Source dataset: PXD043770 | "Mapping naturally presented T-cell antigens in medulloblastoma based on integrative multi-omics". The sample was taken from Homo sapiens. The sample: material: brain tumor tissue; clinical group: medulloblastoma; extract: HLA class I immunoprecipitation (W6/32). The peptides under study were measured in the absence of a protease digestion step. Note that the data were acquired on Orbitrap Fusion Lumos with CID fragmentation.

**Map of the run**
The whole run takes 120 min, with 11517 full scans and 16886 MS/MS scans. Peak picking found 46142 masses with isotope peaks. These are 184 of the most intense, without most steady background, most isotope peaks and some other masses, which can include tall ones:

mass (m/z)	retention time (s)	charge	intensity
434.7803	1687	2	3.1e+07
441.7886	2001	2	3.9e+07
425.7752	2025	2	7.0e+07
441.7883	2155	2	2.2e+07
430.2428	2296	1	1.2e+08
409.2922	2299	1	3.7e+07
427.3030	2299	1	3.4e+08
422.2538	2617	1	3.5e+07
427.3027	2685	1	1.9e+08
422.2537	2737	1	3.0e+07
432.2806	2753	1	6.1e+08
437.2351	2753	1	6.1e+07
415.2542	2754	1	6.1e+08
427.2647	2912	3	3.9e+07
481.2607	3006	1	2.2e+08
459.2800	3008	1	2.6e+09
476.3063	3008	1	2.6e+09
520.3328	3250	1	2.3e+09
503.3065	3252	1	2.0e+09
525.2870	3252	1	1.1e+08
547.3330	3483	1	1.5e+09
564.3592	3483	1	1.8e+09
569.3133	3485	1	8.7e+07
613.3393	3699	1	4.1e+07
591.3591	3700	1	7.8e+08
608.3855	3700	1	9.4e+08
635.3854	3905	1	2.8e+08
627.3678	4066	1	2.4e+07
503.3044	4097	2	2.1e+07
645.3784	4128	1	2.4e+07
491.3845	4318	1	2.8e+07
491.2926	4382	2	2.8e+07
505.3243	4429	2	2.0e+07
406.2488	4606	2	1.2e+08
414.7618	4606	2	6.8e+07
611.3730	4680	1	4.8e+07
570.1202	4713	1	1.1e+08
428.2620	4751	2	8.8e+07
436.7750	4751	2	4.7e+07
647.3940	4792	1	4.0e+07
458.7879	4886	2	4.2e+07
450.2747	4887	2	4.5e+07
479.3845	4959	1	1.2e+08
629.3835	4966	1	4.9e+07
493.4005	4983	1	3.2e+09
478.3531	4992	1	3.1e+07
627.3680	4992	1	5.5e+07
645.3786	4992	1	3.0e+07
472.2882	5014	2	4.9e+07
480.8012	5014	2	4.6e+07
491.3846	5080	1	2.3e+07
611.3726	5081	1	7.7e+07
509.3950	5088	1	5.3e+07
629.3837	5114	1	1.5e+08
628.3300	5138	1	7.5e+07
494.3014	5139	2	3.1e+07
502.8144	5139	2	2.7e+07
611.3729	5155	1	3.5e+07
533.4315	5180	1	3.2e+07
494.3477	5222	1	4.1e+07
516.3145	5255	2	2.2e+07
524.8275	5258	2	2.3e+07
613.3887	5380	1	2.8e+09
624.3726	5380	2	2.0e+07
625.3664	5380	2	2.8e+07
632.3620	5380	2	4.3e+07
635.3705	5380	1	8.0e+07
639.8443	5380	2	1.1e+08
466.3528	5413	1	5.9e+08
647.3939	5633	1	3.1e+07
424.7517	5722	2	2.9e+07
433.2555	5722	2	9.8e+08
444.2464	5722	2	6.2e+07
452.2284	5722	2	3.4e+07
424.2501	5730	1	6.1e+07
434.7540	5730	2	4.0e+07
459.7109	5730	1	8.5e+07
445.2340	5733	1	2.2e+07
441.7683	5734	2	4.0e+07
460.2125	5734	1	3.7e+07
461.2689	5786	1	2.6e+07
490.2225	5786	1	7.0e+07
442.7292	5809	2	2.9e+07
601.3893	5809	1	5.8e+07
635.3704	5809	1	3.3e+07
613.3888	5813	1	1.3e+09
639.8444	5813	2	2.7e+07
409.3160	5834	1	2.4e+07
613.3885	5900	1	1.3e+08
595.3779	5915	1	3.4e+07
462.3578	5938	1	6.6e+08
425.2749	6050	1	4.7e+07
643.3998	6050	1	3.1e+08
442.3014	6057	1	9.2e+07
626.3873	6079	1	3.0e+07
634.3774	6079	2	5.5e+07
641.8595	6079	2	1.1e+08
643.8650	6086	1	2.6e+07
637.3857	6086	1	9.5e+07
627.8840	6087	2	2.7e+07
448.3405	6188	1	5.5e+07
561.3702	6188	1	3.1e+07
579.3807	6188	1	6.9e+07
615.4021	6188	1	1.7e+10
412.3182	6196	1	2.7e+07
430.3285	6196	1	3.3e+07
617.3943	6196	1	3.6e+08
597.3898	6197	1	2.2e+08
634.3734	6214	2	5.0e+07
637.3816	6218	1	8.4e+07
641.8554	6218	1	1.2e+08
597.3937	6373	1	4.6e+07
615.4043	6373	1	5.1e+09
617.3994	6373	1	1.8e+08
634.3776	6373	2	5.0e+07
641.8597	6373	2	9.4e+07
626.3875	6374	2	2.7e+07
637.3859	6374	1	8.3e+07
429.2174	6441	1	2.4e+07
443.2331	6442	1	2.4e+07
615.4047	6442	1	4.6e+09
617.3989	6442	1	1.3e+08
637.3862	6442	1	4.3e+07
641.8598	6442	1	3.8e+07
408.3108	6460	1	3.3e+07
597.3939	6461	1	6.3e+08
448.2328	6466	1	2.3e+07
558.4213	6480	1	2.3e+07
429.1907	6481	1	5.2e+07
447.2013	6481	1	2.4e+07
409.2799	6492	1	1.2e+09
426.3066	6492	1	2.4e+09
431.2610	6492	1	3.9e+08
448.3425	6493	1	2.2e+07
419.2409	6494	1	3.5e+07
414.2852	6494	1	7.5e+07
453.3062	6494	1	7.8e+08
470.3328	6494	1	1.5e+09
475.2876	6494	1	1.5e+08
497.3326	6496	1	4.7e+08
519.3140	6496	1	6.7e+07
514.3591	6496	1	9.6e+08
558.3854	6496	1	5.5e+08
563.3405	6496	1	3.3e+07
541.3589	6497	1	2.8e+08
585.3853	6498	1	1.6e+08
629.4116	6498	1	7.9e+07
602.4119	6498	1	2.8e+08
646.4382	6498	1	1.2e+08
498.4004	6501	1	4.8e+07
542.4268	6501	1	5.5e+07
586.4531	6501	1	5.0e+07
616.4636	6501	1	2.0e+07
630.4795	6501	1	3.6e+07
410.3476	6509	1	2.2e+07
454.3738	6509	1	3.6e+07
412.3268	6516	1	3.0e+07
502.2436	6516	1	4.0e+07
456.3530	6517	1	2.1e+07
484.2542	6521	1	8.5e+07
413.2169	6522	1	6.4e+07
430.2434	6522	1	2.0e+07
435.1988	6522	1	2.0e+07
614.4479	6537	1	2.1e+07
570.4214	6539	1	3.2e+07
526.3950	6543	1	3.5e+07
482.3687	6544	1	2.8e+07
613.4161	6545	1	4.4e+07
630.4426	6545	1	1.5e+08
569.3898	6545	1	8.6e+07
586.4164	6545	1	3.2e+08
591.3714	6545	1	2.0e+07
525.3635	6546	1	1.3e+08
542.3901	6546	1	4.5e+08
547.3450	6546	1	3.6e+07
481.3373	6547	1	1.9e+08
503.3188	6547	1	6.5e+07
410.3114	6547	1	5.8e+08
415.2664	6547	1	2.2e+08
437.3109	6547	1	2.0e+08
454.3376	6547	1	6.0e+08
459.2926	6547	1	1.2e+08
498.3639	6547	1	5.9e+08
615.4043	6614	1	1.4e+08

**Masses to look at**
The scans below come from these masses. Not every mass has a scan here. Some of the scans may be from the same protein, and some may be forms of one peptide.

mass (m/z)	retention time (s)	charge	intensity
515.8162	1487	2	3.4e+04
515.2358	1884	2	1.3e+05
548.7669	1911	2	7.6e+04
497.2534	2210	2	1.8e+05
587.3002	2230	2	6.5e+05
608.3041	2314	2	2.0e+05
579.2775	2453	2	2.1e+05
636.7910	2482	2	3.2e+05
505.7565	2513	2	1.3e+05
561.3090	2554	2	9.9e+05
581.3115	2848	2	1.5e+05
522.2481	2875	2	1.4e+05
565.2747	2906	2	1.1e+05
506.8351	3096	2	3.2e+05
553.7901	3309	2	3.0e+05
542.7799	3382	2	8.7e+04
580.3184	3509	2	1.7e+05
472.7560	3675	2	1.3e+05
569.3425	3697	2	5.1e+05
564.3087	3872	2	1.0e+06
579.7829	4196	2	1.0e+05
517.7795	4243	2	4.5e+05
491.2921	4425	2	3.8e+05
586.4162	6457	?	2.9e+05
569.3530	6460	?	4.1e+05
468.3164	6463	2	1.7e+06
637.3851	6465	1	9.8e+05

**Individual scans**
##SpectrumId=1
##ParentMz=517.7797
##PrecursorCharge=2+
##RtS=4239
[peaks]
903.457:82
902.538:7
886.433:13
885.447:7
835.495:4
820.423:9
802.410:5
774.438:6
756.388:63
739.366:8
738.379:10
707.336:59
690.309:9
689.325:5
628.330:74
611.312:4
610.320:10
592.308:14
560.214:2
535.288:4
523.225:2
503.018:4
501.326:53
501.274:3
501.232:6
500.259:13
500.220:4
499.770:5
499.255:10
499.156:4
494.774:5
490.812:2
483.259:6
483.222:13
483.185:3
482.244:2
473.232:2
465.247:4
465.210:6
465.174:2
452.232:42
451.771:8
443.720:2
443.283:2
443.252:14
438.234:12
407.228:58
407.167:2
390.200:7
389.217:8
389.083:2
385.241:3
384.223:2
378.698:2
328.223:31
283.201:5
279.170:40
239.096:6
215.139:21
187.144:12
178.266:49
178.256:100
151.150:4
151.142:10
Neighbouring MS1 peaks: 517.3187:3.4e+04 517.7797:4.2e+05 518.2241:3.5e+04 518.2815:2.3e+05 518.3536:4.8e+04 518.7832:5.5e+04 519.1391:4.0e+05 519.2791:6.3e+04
Fragment matches: 279.17 is y2, 407.23 is y3, 535.29 is y4, 592.31 is y5, 707.34 is y6, 820.42 is y7, 215.14 is b2, 328.22 is b3, 443.25 is b4, 628.33 is b6, 756.39 is b7, 903.46 is b8, 389.22 is y3-H2O, 390.20 is y3-NH3, 689.33 is y6-H2O, 690.31 is y6-NH3, 802.41 is y7-H2O, 610.32 is b6-H2O, 738.38 is b7-H2O, 739.37 is b7-NH3, 885.45 is b8-H2O, 886.43 is b8-NH3, 187.14 is a2
Peptide matches:
- TLIDGQQFL [very high, 99%]
Source protein: Exocyst complex component 3-like protein (EXOC3L1, Q86VI1)

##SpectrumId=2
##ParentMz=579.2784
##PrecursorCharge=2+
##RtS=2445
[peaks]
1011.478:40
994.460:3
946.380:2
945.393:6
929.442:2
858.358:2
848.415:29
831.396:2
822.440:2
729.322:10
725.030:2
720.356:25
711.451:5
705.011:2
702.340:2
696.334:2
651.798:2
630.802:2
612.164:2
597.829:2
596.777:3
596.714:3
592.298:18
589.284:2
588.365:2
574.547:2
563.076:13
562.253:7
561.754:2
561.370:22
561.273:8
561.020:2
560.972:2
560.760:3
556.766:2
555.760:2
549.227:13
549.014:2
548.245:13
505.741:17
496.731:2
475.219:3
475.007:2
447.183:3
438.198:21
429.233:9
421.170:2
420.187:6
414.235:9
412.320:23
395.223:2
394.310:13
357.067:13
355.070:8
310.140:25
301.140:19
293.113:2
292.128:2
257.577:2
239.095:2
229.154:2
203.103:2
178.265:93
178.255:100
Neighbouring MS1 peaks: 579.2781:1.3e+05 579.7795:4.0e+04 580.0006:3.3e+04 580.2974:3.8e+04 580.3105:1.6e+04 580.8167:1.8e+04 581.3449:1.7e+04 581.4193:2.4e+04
Fragment matches: 310.14 is y2, 438.20 is y3, 729.32 is y5, 858.36 is y6, 945.39 is y7, 429.23 is b4, 592.30 is b5, 720.36 is b6, 848.42 is b7, 1011.48 is b8, 292.13 is y2-H2O, 293.11 is y2-NH3, 420.19 is y3-H2O, 421.17 is y3-NH3, 548.25 is y4-H2O, 549.23 is y4-NH3, 702.34 is b6-H2O, 994.46 is b8-NH3
Peptide matches:
- LVSEYQQYQ [very high, 99%]
Source protein: Tubulin beta chain (TUBB, P07437) (or a close relative)

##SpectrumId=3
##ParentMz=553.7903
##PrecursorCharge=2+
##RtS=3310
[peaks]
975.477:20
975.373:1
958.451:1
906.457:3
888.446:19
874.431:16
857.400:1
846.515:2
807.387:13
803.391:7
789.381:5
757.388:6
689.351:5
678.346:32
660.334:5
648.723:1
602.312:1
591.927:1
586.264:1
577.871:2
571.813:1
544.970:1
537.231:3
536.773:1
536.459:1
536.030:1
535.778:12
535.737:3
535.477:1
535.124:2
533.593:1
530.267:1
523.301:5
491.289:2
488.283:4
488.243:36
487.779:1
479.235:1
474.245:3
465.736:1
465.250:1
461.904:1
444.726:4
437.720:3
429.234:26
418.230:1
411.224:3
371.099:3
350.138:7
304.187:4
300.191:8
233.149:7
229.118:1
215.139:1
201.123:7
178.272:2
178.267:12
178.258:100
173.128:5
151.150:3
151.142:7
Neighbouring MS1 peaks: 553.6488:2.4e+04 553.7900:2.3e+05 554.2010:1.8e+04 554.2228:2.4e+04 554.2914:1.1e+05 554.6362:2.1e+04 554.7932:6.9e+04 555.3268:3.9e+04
Fragment matches: 233.15 is y2, 304.19 is y3, 418.23 is y4, 678.35 is y6, 807.39 is y7, 906.46 is y8, 201.12 is b2, 300.19 is b3, 429.23 is b4, 689.35 is b6, 803.39 is b7, 874.43 is b8, 975.48 is b9, 215.14 is y2-H2O, 660.33 is y6-H2O, 789.38 is y7-H2O, 888.45 is y8-H2O, 411.22 is b4-H2O, 857.40 is b8-NH3, 958.45 is b9-NH3, 173.13 is a2, 229.12 is internal VE
Peptide matches:
- TVVEPYNATL [very high, 99%]
Source protein: Tubulin beta chain (TUBB, P07437) (or a close relative)

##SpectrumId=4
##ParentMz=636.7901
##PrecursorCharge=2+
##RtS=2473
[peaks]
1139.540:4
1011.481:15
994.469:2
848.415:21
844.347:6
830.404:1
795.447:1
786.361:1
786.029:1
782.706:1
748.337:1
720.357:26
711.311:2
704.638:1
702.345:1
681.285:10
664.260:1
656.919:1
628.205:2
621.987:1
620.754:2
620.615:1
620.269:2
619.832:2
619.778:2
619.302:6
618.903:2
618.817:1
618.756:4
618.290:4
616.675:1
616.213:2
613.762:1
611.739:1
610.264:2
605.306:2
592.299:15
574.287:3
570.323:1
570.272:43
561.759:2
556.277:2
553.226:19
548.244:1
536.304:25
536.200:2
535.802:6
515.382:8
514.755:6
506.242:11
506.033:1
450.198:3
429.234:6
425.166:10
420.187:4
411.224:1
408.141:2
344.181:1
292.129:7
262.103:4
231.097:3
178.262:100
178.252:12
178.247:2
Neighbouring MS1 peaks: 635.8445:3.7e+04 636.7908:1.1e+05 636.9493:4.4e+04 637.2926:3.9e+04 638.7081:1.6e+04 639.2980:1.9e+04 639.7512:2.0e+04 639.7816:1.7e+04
Relative to scan 2, this peptide measures about 115.02 Da heavier. The peaks in common include that scan's b4, b5, b6, b7 and b8. Shifted by that mass: that scan's y2 to 425.17 (y3 here), y3 to 553.23 (y4 here), y5 to 844.35 (y6 here).
Fragment matches: 262.10 is y2, 425.17 is y3, 553.23 is y4, 681.29 is y5, 844.35 is y6, 429.23 is b4, 592.30 is b5, 720.36 is b6, 848.42 is b7, 1011.48 is b8, 1139.54 is b9, 408.14 is y3-NH3, 536.20 is y4-NH3, 664.26 is y5-NH3, 411.22 is b4-H2O, 574.29 is b5-H2O, 702.35 is b6-H2O, 830.40 is b7-H2O, 420.19 is internal YQQ, 548.24 is internal QQYQ
Peptide matches:
- LVSEYQQYQD [very high, 99%]
Source protein: Tubulin beta chain (TUBB, P07437) (or a close relative)

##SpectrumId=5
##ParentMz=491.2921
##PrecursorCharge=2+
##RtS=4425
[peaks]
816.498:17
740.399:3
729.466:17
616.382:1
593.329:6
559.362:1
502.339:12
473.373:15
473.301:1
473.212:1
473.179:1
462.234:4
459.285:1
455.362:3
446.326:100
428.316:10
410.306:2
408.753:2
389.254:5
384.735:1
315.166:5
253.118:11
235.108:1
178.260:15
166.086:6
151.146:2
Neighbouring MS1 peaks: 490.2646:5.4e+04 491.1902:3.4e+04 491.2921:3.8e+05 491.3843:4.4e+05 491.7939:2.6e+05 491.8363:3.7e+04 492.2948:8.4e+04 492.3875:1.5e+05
Fragment matches: 166.09 is y1, 253.12 is y2, 593.33 is y6, 740.40 is y7, 389.25 is b3, 502.34 is b4, 559.36 is b5, 616.38 is b6, 729.47 is b7, 816.50 is b8, 408.75 is b8^2+, 235.11 is y2-H2O, 462.23 is y5-H2O, 315.17 is internal GGLS
Peptide matches:
- KLFIGGLSF [very high, 99%]
Source protein: Heterogeneous nuclear ribonucleoproteins A2/B1 (HNRNPA2B1, P22626) (or a close relative)

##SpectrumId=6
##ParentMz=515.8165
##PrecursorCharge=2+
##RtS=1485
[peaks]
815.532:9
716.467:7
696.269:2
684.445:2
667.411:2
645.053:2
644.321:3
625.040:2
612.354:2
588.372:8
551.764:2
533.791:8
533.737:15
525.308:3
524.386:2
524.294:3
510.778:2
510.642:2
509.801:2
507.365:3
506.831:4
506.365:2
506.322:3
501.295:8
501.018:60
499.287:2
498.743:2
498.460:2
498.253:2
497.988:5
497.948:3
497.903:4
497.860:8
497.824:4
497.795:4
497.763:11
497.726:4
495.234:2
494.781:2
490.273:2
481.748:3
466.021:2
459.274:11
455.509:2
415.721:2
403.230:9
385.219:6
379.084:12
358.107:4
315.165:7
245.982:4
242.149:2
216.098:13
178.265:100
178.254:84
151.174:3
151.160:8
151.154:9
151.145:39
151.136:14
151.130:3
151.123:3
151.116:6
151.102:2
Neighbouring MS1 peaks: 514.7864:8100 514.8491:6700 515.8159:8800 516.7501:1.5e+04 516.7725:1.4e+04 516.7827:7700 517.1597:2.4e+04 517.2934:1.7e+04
Fragment matches: 588.37 is y5, 716.47 is y6, 815.53 is y7, 216.10 is b2, 315.17 is b3, 242.15 is y2-H2O
Peptide matches:
- SQVKSKLQI [high, 85%]
Source protein: Nck-associated protein 5-like (NCKAP5L, Q9HCH0)

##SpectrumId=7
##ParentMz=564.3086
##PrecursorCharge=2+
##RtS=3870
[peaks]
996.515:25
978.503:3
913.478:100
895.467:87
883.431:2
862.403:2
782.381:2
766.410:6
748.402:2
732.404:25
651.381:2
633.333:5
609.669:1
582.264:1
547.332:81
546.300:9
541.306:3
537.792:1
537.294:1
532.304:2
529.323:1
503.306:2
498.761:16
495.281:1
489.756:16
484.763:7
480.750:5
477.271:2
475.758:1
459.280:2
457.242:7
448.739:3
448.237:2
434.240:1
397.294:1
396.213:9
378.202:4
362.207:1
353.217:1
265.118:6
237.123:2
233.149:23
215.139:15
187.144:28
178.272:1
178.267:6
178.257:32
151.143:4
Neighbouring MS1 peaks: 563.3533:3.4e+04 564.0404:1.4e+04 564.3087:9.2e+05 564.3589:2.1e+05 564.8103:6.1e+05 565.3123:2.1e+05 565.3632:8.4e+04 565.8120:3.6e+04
Fragment matches: 233.15 is y2, 396.21 is y3, 495.28 is y4, 651.38 is y5, 766.41 is y6, 913.48 is y7, 457.24 is y7^2+, 215.14 is b2, 362.21 is b3, 633.33 is b5, 732.40 is b6, 895.47 is b7, 448.24 is b7^2+, 996.52 is b8, 498.76 is b8^2+, 378.20 is y3-H2O, 477.27 is y4-H2O, 748.40 is y6-H2O, 978.50 is b8-H2O, 489.76 is b8-H2O^2+, 187.14 is a2, 237.12 is internal YT-CO, 265.12 is internal YT
Peptide matches:
- TIFDRVYTI [very high, 99%]
Source protein: Vascular endothelial growth factor receptor 2 (KDR, P35968)

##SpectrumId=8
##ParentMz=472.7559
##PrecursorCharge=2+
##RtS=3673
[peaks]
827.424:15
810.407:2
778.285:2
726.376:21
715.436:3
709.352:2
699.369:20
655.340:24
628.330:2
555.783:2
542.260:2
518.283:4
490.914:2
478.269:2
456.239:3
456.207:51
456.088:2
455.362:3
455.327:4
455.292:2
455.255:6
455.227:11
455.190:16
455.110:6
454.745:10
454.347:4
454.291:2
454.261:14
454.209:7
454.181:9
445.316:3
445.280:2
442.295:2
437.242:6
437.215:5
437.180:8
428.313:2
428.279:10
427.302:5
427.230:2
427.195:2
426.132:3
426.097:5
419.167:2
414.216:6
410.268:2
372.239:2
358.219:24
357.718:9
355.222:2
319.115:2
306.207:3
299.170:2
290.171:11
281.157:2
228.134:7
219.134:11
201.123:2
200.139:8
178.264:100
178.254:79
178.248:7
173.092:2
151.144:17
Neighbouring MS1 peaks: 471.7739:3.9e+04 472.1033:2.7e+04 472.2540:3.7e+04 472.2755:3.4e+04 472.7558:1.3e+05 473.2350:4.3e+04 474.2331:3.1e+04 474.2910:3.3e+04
Fragment matches: 219.13 is y2, 290.17 is y3, 518.28 is y5, 228.13 is b2, 299.17 is b3, 427.23 is b4, 542.26 is b5, 655.34 is b6, 726.38 is b7, 827.42 is b8, 201.12 is y2-H2O, 628.33 is y6-H2O, 699.37 is y7-H2O, 709.35 is b7-NH3, 200.14 is a2
Peptide matches:
- NLAQDLATV [very high, 99%]
Source protein: Glial fibrillary acidic protein (GFAP, P14136)

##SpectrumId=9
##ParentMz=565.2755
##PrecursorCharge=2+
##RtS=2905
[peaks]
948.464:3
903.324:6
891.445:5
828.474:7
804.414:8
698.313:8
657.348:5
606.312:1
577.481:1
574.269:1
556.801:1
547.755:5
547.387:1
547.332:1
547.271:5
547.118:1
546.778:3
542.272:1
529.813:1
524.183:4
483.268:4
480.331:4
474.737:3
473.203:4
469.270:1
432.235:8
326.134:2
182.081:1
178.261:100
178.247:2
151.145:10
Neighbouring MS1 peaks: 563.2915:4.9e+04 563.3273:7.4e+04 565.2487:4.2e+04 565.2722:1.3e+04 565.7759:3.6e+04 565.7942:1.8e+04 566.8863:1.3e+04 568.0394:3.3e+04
Fragment matches: 182.08 is y1, 326.13 is y3, 473.20 is y4, 698.31 is y6, 432.24 is b4, 657.35 is b6, 804.41 is b7, 891.45 is b8, 948.46 is b9, 474.74 is b9^2+
Peptide matches:
- GRFAPQFSGY [very high, 99%]
Source protein: Ubiquitin carboxyl-terminal hydrolase 4 (USP4, Q13107) (or a close relative)

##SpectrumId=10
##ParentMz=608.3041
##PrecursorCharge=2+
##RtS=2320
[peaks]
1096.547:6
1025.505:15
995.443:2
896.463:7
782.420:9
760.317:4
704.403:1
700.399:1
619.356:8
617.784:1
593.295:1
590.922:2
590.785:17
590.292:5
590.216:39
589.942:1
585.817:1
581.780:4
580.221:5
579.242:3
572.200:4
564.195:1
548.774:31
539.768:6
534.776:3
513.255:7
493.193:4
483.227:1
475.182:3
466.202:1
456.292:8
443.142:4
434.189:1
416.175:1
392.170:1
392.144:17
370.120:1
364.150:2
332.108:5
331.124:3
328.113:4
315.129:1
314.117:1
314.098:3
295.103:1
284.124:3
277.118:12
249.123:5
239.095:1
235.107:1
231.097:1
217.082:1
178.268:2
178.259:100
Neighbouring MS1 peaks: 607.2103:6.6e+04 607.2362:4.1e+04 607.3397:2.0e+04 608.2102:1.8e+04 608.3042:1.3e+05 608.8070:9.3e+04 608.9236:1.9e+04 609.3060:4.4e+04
Fragment matches: 434.19 is y4, 760.32 is y6, 456.29 is b4, 619.36 is b5, 782.42 is b6, 896.46 is b7, 1025.51 is b8, 513.26 is b8^2+, 1096.55 is b9, 548.77 is b9^2+, 416.18 is y4-H2O, 579.24 is y5-H2O, 580.22 is y5-NH3, 539.77 is b9-H2O^2+, 315.13 is internal NEA
Peptide matches:
- RISVYYNEAT [very high, 99%]
Source protein: Tubulin beta chain (TUBB, P07437)

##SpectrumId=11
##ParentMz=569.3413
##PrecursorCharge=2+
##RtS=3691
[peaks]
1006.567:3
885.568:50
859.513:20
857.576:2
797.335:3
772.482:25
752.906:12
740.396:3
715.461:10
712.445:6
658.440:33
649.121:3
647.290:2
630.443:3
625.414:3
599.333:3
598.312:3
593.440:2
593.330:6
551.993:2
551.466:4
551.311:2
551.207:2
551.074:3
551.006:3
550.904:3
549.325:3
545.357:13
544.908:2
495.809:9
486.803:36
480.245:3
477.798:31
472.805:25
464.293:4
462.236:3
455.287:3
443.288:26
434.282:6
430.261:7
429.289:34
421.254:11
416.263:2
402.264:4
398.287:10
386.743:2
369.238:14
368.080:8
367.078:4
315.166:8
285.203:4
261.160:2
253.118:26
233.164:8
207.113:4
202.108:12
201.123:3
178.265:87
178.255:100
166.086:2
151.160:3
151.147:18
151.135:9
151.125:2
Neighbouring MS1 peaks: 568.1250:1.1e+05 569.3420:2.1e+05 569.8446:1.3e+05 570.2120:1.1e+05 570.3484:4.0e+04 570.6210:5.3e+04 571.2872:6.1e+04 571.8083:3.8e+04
Against scan 5, the neutral mass is about 156.10 Da heavier. Recurring here: that scan's y1, y2, y6 and y7. Shifted by that mass: that scan's b3 to 545.36 (b4 here), b4 to 658.44 (b5 here), b5 to 715.46 (b6 here), b6 to 772.48 (b7 here), b7 to 885.57 (b8 here).
Fragment matches: 166.09 is y1, 253.12 is y2, 480.25 is y5, 593.33 is y6, 740.40 is y7, 285.20 is b2, 398.29 is b3, 545.36 is b4, 658.44 is b5, 715.46 is b6, 772.48 is b7, 386.74 is b7^2+, 885.57 is b8, 443.29 is b8^2+, 486.80 is b9^2+, 462.24 is y5-H2O, 434.28 is b8-H2O^2+, 477.80 is b9-H2O^2+, 630.44 is a5, 857.58 is a8, 315.17 is internal GGLS
Peptide matches:
- RKLFIGGLSF [very high, 99%]
Source protein: Heterogeneous nuclear ribonucleoproteins A2/B1 (HNRNPA2B1, P22626) (or a close relative)

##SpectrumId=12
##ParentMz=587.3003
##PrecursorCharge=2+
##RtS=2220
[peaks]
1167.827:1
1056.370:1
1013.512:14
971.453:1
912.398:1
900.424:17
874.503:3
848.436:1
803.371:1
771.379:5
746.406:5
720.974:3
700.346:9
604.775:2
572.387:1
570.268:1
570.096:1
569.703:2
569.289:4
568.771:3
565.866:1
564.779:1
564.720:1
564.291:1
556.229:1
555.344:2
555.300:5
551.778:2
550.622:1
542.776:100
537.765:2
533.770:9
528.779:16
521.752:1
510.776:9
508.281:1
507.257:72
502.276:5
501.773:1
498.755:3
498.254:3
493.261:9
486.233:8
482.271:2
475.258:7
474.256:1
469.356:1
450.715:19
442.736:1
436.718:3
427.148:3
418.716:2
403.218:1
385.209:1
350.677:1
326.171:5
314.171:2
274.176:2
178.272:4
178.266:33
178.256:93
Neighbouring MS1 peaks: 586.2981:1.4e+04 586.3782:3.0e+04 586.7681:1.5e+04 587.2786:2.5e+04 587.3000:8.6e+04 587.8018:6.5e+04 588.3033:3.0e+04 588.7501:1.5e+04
Fragment matches: 274.18 is y3, 403.22 is y4, 474.26 is y5, 848.44 is y8, 326.17 is b3, 482.27 is b4, 700.35 is b6, 350.68 is b6^2+, 771.38 is b7, 900.42 is b8, 450.72 is b8^2+, 1013.51 is b9, 507.26 is b9^2+, 542.78 is b10^2+, 385.21 is y4-H2O, 498.25 is b9-H2O^2+, 533.77 is b10-H2O^2+, 555.30 is prec-CH4SO^2+, 314.17 is internal AEL, 498.76 is b9-H2O^2+ 13C
Peptide matches:
- PLDRAM[Oxidation]AELAA [very high, 99%]
Source protein: Gelsolin (GSN, P06396)

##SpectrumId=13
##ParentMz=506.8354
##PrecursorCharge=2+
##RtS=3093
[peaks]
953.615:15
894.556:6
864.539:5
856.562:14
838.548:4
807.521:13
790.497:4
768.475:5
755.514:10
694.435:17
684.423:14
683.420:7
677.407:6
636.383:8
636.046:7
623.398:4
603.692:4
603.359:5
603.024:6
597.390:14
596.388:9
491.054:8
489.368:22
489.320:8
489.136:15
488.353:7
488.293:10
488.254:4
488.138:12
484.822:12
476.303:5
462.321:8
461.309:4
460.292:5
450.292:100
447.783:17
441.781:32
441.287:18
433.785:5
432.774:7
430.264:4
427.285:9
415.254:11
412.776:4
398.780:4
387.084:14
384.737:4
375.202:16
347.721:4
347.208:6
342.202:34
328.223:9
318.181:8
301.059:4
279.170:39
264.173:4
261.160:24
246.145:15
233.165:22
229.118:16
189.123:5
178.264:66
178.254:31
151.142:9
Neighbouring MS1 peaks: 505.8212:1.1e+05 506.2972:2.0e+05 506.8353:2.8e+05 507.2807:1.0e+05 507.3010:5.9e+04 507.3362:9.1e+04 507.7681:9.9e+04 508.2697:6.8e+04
Fragment matches: 189.12 is y2, 755.51 is y7, 856.56 is y8, 264.17 is b4^2+, 412.78 is b7^2+, 441.29 is b8^2+, 838.55 is y8-H2O, 623.40 is b5-NH3, 694.44 is b6-NH3, 347.72 is b6-NH3^2+, 807.52 is b7-NH3, 864.54 is b8-NH3, 432.77 is b8-NH3^2+
Peptide matches:
- RTLRLALGL [high, 90%]
Source protein: Metalloproteinase inhibitor 2 (TIMP2, P16035)

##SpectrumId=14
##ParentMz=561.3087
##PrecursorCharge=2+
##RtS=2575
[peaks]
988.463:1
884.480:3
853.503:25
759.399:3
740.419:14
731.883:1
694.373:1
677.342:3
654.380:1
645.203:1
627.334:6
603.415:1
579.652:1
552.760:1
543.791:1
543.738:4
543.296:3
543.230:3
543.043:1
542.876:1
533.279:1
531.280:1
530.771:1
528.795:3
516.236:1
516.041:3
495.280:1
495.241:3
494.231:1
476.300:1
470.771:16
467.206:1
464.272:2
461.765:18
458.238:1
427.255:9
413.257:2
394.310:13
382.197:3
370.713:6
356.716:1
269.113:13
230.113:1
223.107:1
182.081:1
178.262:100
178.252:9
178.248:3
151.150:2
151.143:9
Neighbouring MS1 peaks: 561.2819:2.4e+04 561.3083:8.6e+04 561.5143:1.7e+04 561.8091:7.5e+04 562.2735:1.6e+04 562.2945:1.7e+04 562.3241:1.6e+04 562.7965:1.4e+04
Fragment matches: 182.08 is y1, 269.11 is y2, 382.20 is y3, 495.28 is y4, 464.27 is b4, 627.33 is b5, 740.42 is b6, 370.71 is b6^2+, 853.50 is b7, 427.26 is b7^2+, 470.77 is b8^2+, 461.77 is b8-H2O^2+
Peptide matches:
- RVHAYIISY [very high, 99%]
Source protein: EH domain-containing protein 2 (EHD2, Q9NZN4)

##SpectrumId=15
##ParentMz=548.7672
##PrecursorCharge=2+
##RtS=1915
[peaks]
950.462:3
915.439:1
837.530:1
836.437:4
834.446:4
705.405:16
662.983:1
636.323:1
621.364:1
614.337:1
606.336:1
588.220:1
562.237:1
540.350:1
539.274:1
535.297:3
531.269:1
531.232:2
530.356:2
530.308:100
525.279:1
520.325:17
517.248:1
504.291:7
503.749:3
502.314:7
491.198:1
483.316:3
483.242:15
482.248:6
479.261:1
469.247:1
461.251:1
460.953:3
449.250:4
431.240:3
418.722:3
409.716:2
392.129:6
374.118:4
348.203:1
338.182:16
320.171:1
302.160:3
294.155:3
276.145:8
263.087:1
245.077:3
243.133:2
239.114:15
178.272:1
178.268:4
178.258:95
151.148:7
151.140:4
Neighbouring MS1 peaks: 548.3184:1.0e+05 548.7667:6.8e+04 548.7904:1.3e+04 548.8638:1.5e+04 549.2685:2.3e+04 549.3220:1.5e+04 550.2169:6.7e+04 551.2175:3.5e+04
Fragment matches: 263.09 is y2, 392.13 is y3, 491.20 is y4, 562.24 is y5, 535.30 is b5, 606.34 is b6, 705.41 is b7, 834.45 is b8, 482.25 is b9^2+, 245.08 is y2-H2O, 374.12 is y3-H2O
Peptide matches:
- GQHLVAVEED [high, 90%]
Source protein: Nucleophosmin (NPM1, P06748)

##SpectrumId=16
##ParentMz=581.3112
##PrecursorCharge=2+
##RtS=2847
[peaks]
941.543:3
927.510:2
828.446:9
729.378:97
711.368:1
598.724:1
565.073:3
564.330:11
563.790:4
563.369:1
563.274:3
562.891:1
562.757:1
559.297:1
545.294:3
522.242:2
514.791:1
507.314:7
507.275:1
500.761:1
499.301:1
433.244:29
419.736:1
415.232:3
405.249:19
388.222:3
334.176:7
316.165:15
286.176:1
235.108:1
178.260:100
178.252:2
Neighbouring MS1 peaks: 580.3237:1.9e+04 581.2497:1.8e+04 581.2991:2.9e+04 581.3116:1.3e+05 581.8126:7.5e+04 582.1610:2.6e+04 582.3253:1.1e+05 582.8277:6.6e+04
Fragment matches: 545.29 is y5, 729.38 is y7, 828.45 is y8, 927.51 is y9, 235.11 is b2, 334.18 is b3, 433.24 is b4, 941.54 is b9, 514.79 is b10^2+, 711.37 is y7-H2O, 316.17 is b3-H2O, 415.23 is b4-H2O, 405.25 is a4, 286.18 is internal SVV
Peptide matches:
- FSVVPSPKVSD [very high, 99%]
Source protein: Tubulin beta chain (TUBB, P07437) (or a close relative)

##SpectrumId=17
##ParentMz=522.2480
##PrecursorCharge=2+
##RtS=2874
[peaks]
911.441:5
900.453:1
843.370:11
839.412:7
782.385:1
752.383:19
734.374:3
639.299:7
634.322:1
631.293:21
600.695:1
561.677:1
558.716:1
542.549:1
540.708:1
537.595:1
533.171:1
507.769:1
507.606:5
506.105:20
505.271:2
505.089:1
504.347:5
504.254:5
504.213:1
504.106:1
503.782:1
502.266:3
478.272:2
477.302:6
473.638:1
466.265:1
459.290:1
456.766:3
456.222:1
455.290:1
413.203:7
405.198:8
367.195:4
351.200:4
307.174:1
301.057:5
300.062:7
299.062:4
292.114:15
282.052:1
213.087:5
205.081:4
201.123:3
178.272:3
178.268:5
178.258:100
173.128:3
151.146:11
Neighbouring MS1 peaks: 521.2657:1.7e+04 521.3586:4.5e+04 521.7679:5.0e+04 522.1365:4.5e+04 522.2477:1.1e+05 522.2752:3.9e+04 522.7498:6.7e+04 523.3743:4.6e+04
Fragment matches: 205.08 is y2, 292.11 is y3, 405.20 is y4, 631.29 is y6, 843.37 is y8, 201.12 is b2, 413.20 is b4, 639.30 is b6, 752.38 is b7, 839.41 is b8, 734.37 is b7-H2O, 173.13 is a2
Peptide matches:
- SIPDPELSGE [very high, 99%]
Source protein: Endoplasmic reticulum junction formation protein lunapark (LNPK, Q9C0E8)

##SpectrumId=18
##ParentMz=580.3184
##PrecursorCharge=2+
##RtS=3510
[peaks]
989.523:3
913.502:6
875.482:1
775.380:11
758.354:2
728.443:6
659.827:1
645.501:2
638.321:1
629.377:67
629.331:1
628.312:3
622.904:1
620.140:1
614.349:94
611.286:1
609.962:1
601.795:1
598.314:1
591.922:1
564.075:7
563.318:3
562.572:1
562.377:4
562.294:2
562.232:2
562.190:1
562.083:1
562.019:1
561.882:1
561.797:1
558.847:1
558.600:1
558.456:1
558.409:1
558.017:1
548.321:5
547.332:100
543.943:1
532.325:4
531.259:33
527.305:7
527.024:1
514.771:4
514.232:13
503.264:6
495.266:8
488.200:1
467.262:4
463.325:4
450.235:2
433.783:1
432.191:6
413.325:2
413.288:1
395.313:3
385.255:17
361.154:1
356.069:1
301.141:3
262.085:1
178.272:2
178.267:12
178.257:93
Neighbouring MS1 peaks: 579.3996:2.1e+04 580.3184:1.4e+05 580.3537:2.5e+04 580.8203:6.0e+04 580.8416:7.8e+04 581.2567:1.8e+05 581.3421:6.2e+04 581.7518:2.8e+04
Fragment matches: 385.26 is y3, 532.33 is y4, 629.38 is y5, 728.44 is y6, 875.48 is y7, 989.52 is y8, 495.27 is y8^2+, 432.19 is b4, 531.26 is b5, 628.31 is b6, 775.38 is b7, 514.77 is b9^2+, 467.26 is b5-CH4SO, 514.23 is b5-NH3, 611.29 is b6-NH3, 758.35 is b7-NH3, 503.26 is a5, 548.32 is prec-CH4SO^2+, 361.15 is internal VNM[Oxidation]
Peptide matches:
- AVNM[Oxidation]VPFPRL [very high, 99%]
Source protein: Tubulin beta chain (TUBB, P07437) (or a close relative)

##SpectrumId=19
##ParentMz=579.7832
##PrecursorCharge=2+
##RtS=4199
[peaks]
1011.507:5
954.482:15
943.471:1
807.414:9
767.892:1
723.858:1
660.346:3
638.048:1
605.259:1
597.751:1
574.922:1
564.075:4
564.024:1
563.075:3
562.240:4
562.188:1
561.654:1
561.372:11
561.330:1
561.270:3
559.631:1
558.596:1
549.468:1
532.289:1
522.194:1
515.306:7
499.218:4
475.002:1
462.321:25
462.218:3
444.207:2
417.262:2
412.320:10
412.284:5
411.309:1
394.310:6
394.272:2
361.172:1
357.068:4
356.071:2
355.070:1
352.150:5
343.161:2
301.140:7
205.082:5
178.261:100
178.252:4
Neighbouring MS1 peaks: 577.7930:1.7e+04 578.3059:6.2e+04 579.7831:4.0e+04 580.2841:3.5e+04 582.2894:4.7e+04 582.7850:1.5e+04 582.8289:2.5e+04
Fragment matches: 205.08 is y2, 352.15 is y3, 499.22 is y4, 417.26 is b3, 532.29 is b4, 660.35 is b5, 807.41 is b6, 954.48 is b7, 1011.51 is b8
Peptide matches:
- RLFDQFFGE [very high, 99%]
Source protein: Alpha-crystallin A chain (CRYAA, P02489) (or a close relative)

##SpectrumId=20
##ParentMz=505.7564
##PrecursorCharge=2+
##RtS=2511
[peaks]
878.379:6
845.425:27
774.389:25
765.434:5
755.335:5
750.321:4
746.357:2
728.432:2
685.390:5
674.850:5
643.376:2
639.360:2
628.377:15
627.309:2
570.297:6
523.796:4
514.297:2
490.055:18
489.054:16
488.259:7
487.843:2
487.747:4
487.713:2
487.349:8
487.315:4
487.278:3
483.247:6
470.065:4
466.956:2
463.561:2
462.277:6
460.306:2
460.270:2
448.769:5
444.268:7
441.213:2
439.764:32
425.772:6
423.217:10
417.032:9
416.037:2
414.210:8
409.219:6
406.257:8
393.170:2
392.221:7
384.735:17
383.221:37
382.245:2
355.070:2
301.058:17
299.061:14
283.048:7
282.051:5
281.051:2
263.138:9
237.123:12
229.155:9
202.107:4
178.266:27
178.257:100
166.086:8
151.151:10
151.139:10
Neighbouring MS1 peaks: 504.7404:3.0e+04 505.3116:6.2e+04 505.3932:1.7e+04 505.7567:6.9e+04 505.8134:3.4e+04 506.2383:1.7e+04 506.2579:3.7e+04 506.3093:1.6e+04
Fragment matches: 166.09 is y1, 237.12 is y2, 441.21 is y4, 755.34 is y7, 570.30 is b5, 774.39 is b7, 845.43 is b8, 423.22 is b8^2+, 414.21 is b8-H2O^2+
Peptide matches:
- VREGQGFAF [very high, 99%]
Source protein: Thyroid transcription factor 1-associated protein 26 (CCDC59, Q9P031)

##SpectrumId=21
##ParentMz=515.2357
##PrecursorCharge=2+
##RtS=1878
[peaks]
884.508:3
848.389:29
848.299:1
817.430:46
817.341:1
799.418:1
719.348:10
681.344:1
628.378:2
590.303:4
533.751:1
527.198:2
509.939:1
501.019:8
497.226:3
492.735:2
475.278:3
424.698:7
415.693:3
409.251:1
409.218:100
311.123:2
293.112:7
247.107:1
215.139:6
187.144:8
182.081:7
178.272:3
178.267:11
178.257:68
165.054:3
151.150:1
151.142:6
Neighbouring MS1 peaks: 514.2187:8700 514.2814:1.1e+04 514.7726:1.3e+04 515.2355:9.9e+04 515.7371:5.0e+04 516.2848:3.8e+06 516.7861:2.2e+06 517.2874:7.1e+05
Fragment matches: 182.08 is y1, 311.12 is y2, 527.20 is y4, 590.30 is b6, 719.35 is b7, 848.39 is b8, 424.70 is b8^2+, 293.11 is y2-H2O, 415.69 is b8-H2O^2+
Peptide matches:
- ARGAFSEEY [very high, 99%]
Source protein: 2',3'-cyclic-nucleotide 3'-phosphodiesterase (CNP, P09543)

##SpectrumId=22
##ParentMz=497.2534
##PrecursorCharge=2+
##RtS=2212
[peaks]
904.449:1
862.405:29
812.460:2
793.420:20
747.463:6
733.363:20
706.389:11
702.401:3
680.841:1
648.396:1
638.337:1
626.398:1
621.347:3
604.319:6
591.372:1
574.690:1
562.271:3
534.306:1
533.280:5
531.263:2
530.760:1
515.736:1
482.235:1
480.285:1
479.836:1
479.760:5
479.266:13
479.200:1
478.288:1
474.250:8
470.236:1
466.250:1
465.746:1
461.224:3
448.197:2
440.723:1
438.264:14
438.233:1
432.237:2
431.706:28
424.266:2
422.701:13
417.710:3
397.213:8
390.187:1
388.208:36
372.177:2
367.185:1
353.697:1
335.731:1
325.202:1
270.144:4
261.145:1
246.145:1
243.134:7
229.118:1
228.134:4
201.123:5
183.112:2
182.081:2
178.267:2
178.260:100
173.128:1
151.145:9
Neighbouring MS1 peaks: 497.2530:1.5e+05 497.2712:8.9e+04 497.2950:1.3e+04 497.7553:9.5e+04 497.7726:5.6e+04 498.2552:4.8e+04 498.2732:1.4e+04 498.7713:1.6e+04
Fragment matches: 261.15 is y2, 390.19 is y3, 461.22 is y4, 562.27 is y5, 432.24 is b4, 533.28 is b5, 604.32 is b6, 733.36 is b7, 367.19 is b7^2+, 862.41 is b8, 431.71 is b8^2+, 243.13 is y2-H2O, 372.18 is y3-H2O, 422.70 is b8-H2O^2+
Peptide matches:
- GRFATAEEI [very high, 99%]
Source protein: Dehydrogenase/reductase SDR family member 6 (BDH2, Q9BUT1)

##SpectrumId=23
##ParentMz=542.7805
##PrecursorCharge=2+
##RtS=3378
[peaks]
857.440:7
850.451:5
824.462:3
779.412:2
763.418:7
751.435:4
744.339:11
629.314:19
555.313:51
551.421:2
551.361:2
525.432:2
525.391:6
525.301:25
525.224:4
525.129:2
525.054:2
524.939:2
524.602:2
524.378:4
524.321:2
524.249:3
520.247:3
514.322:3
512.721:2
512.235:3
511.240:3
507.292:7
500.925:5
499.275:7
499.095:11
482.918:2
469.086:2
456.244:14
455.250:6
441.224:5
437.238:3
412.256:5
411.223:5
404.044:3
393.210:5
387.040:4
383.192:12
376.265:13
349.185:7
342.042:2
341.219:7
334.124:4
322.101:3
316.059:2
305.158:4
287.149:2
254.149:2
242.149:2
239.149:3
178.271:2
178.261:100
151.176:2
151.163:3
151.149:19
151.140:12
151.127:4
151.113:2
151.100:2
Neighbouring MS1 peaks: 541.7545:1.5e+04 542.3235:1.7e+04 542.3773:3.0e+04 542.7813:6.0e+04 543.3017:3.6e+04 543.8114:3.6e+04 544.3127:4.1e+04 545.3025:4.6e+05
Fragment matches: 334.12 is y3, 629.31 is y6, 744.34 is y7, 242.15 is b3, 341.22 is b4, 456.24 is b5, 555.31 is b6, 751.44 is b8, 512.24 is y5-H2O, 254.15 is internal PVG, 383.19 is internal PVGE, 411.22 is internal VDVP
Peptide matches:
- GAIVDVPVGEE [very high, 99%]
Source protein: ATP synthase F(1) complex subunit alpha, mitochondrial (ATP5F1A, P25705)

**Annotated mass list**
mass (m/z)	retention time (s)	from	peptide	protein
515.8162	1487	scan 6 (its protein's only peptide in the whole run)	SQVKSKLQI	NCKAP5L (rests on one peptide)
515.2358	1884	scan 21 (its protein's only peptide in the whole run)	ARGAFSEEY	CNP (rests on one peptide)
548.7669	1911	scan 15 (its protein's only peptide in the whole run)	GQHLVAVEED	NPM1 (rests on one peptide)
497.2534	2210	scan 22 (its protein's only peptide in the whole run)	GRFATAEEI	BDH2 (rests on one peptide)
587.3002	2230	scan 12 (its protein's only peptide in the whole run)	PLDRAM[Oxidation]AELAA	GSN (rests on one peptide)
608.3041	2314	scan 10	RISVYYNEAT	TUBB
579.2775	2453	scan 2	LVSEYQQYQ	TUBB (or a close relative)
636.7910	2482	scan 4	LVSEYQQYQD	TUBB (or a close relative)
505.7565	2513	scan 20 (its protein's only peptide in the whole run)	VREGQGFAF	CCDC59 (rests on one peptide)
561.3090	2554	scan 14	RVHAYIISY	EHD2
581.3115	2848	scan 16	FSVVPSPKVSD	TUBB (or a close relative)
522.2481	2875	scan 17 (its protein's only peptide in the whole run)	SIPDPELSGE	LNPK (rests on one peptide)
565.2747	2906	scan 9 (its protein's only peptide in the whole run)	GRFAPQFSGY	USP4 (or a close relative) (rests on one peptide)
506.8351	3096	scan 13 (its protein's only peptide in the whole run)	RTLRLALGL	TIMP2 (rests on one peptide)
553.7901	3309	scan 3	TVVEPYNATL	TUBB (or a close relative)
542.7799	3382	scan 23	GAIVDVPVGEE	ATP5F1A
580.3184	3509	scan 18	AVNM[Oxidation]VPFPRL	TUBB (or a close relative)
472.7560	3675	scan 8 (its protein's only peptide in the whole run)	NLAQDLATV	GFAP (rests on one peptide)
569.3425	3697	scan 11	RKLFIGGLSF	HNRNPA2B1 (or a close relative)
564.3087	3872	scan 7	TIFDRVYTI	KDR
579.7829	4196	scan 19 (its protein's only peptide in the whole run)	RLFDQFFGE	CRYAA (or a close relative) (rests on one peptide)
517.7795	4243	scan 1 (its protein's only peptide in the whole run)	TLIDGQQFL	EXOC3L1 (rests on one peptide)
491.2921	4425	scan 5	KLFIGGLSF	HNRNPA2B1 (or a close relative)
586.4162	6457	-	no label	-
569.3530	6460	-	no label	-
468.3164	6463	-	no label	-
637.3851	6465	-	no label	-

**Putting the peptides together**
- Scans 2, 3, 4, 10, 16 and 18: 6 peptides of Tubulin beta chain (TUBB, P07437). These scans cover residues 46-55, 167-187, 254-263 and 418-427 of its 444 residues. 5 of the peptides could also come from a close relative.
- Scans 5 and 11: 2 peptides of Heterogeneous nuclear ribonucleoproteins A2/B1 (HNRNPA2B1, P22626). These scans cover residues 21-30 of its 353 residues. Each could also come from a close relative.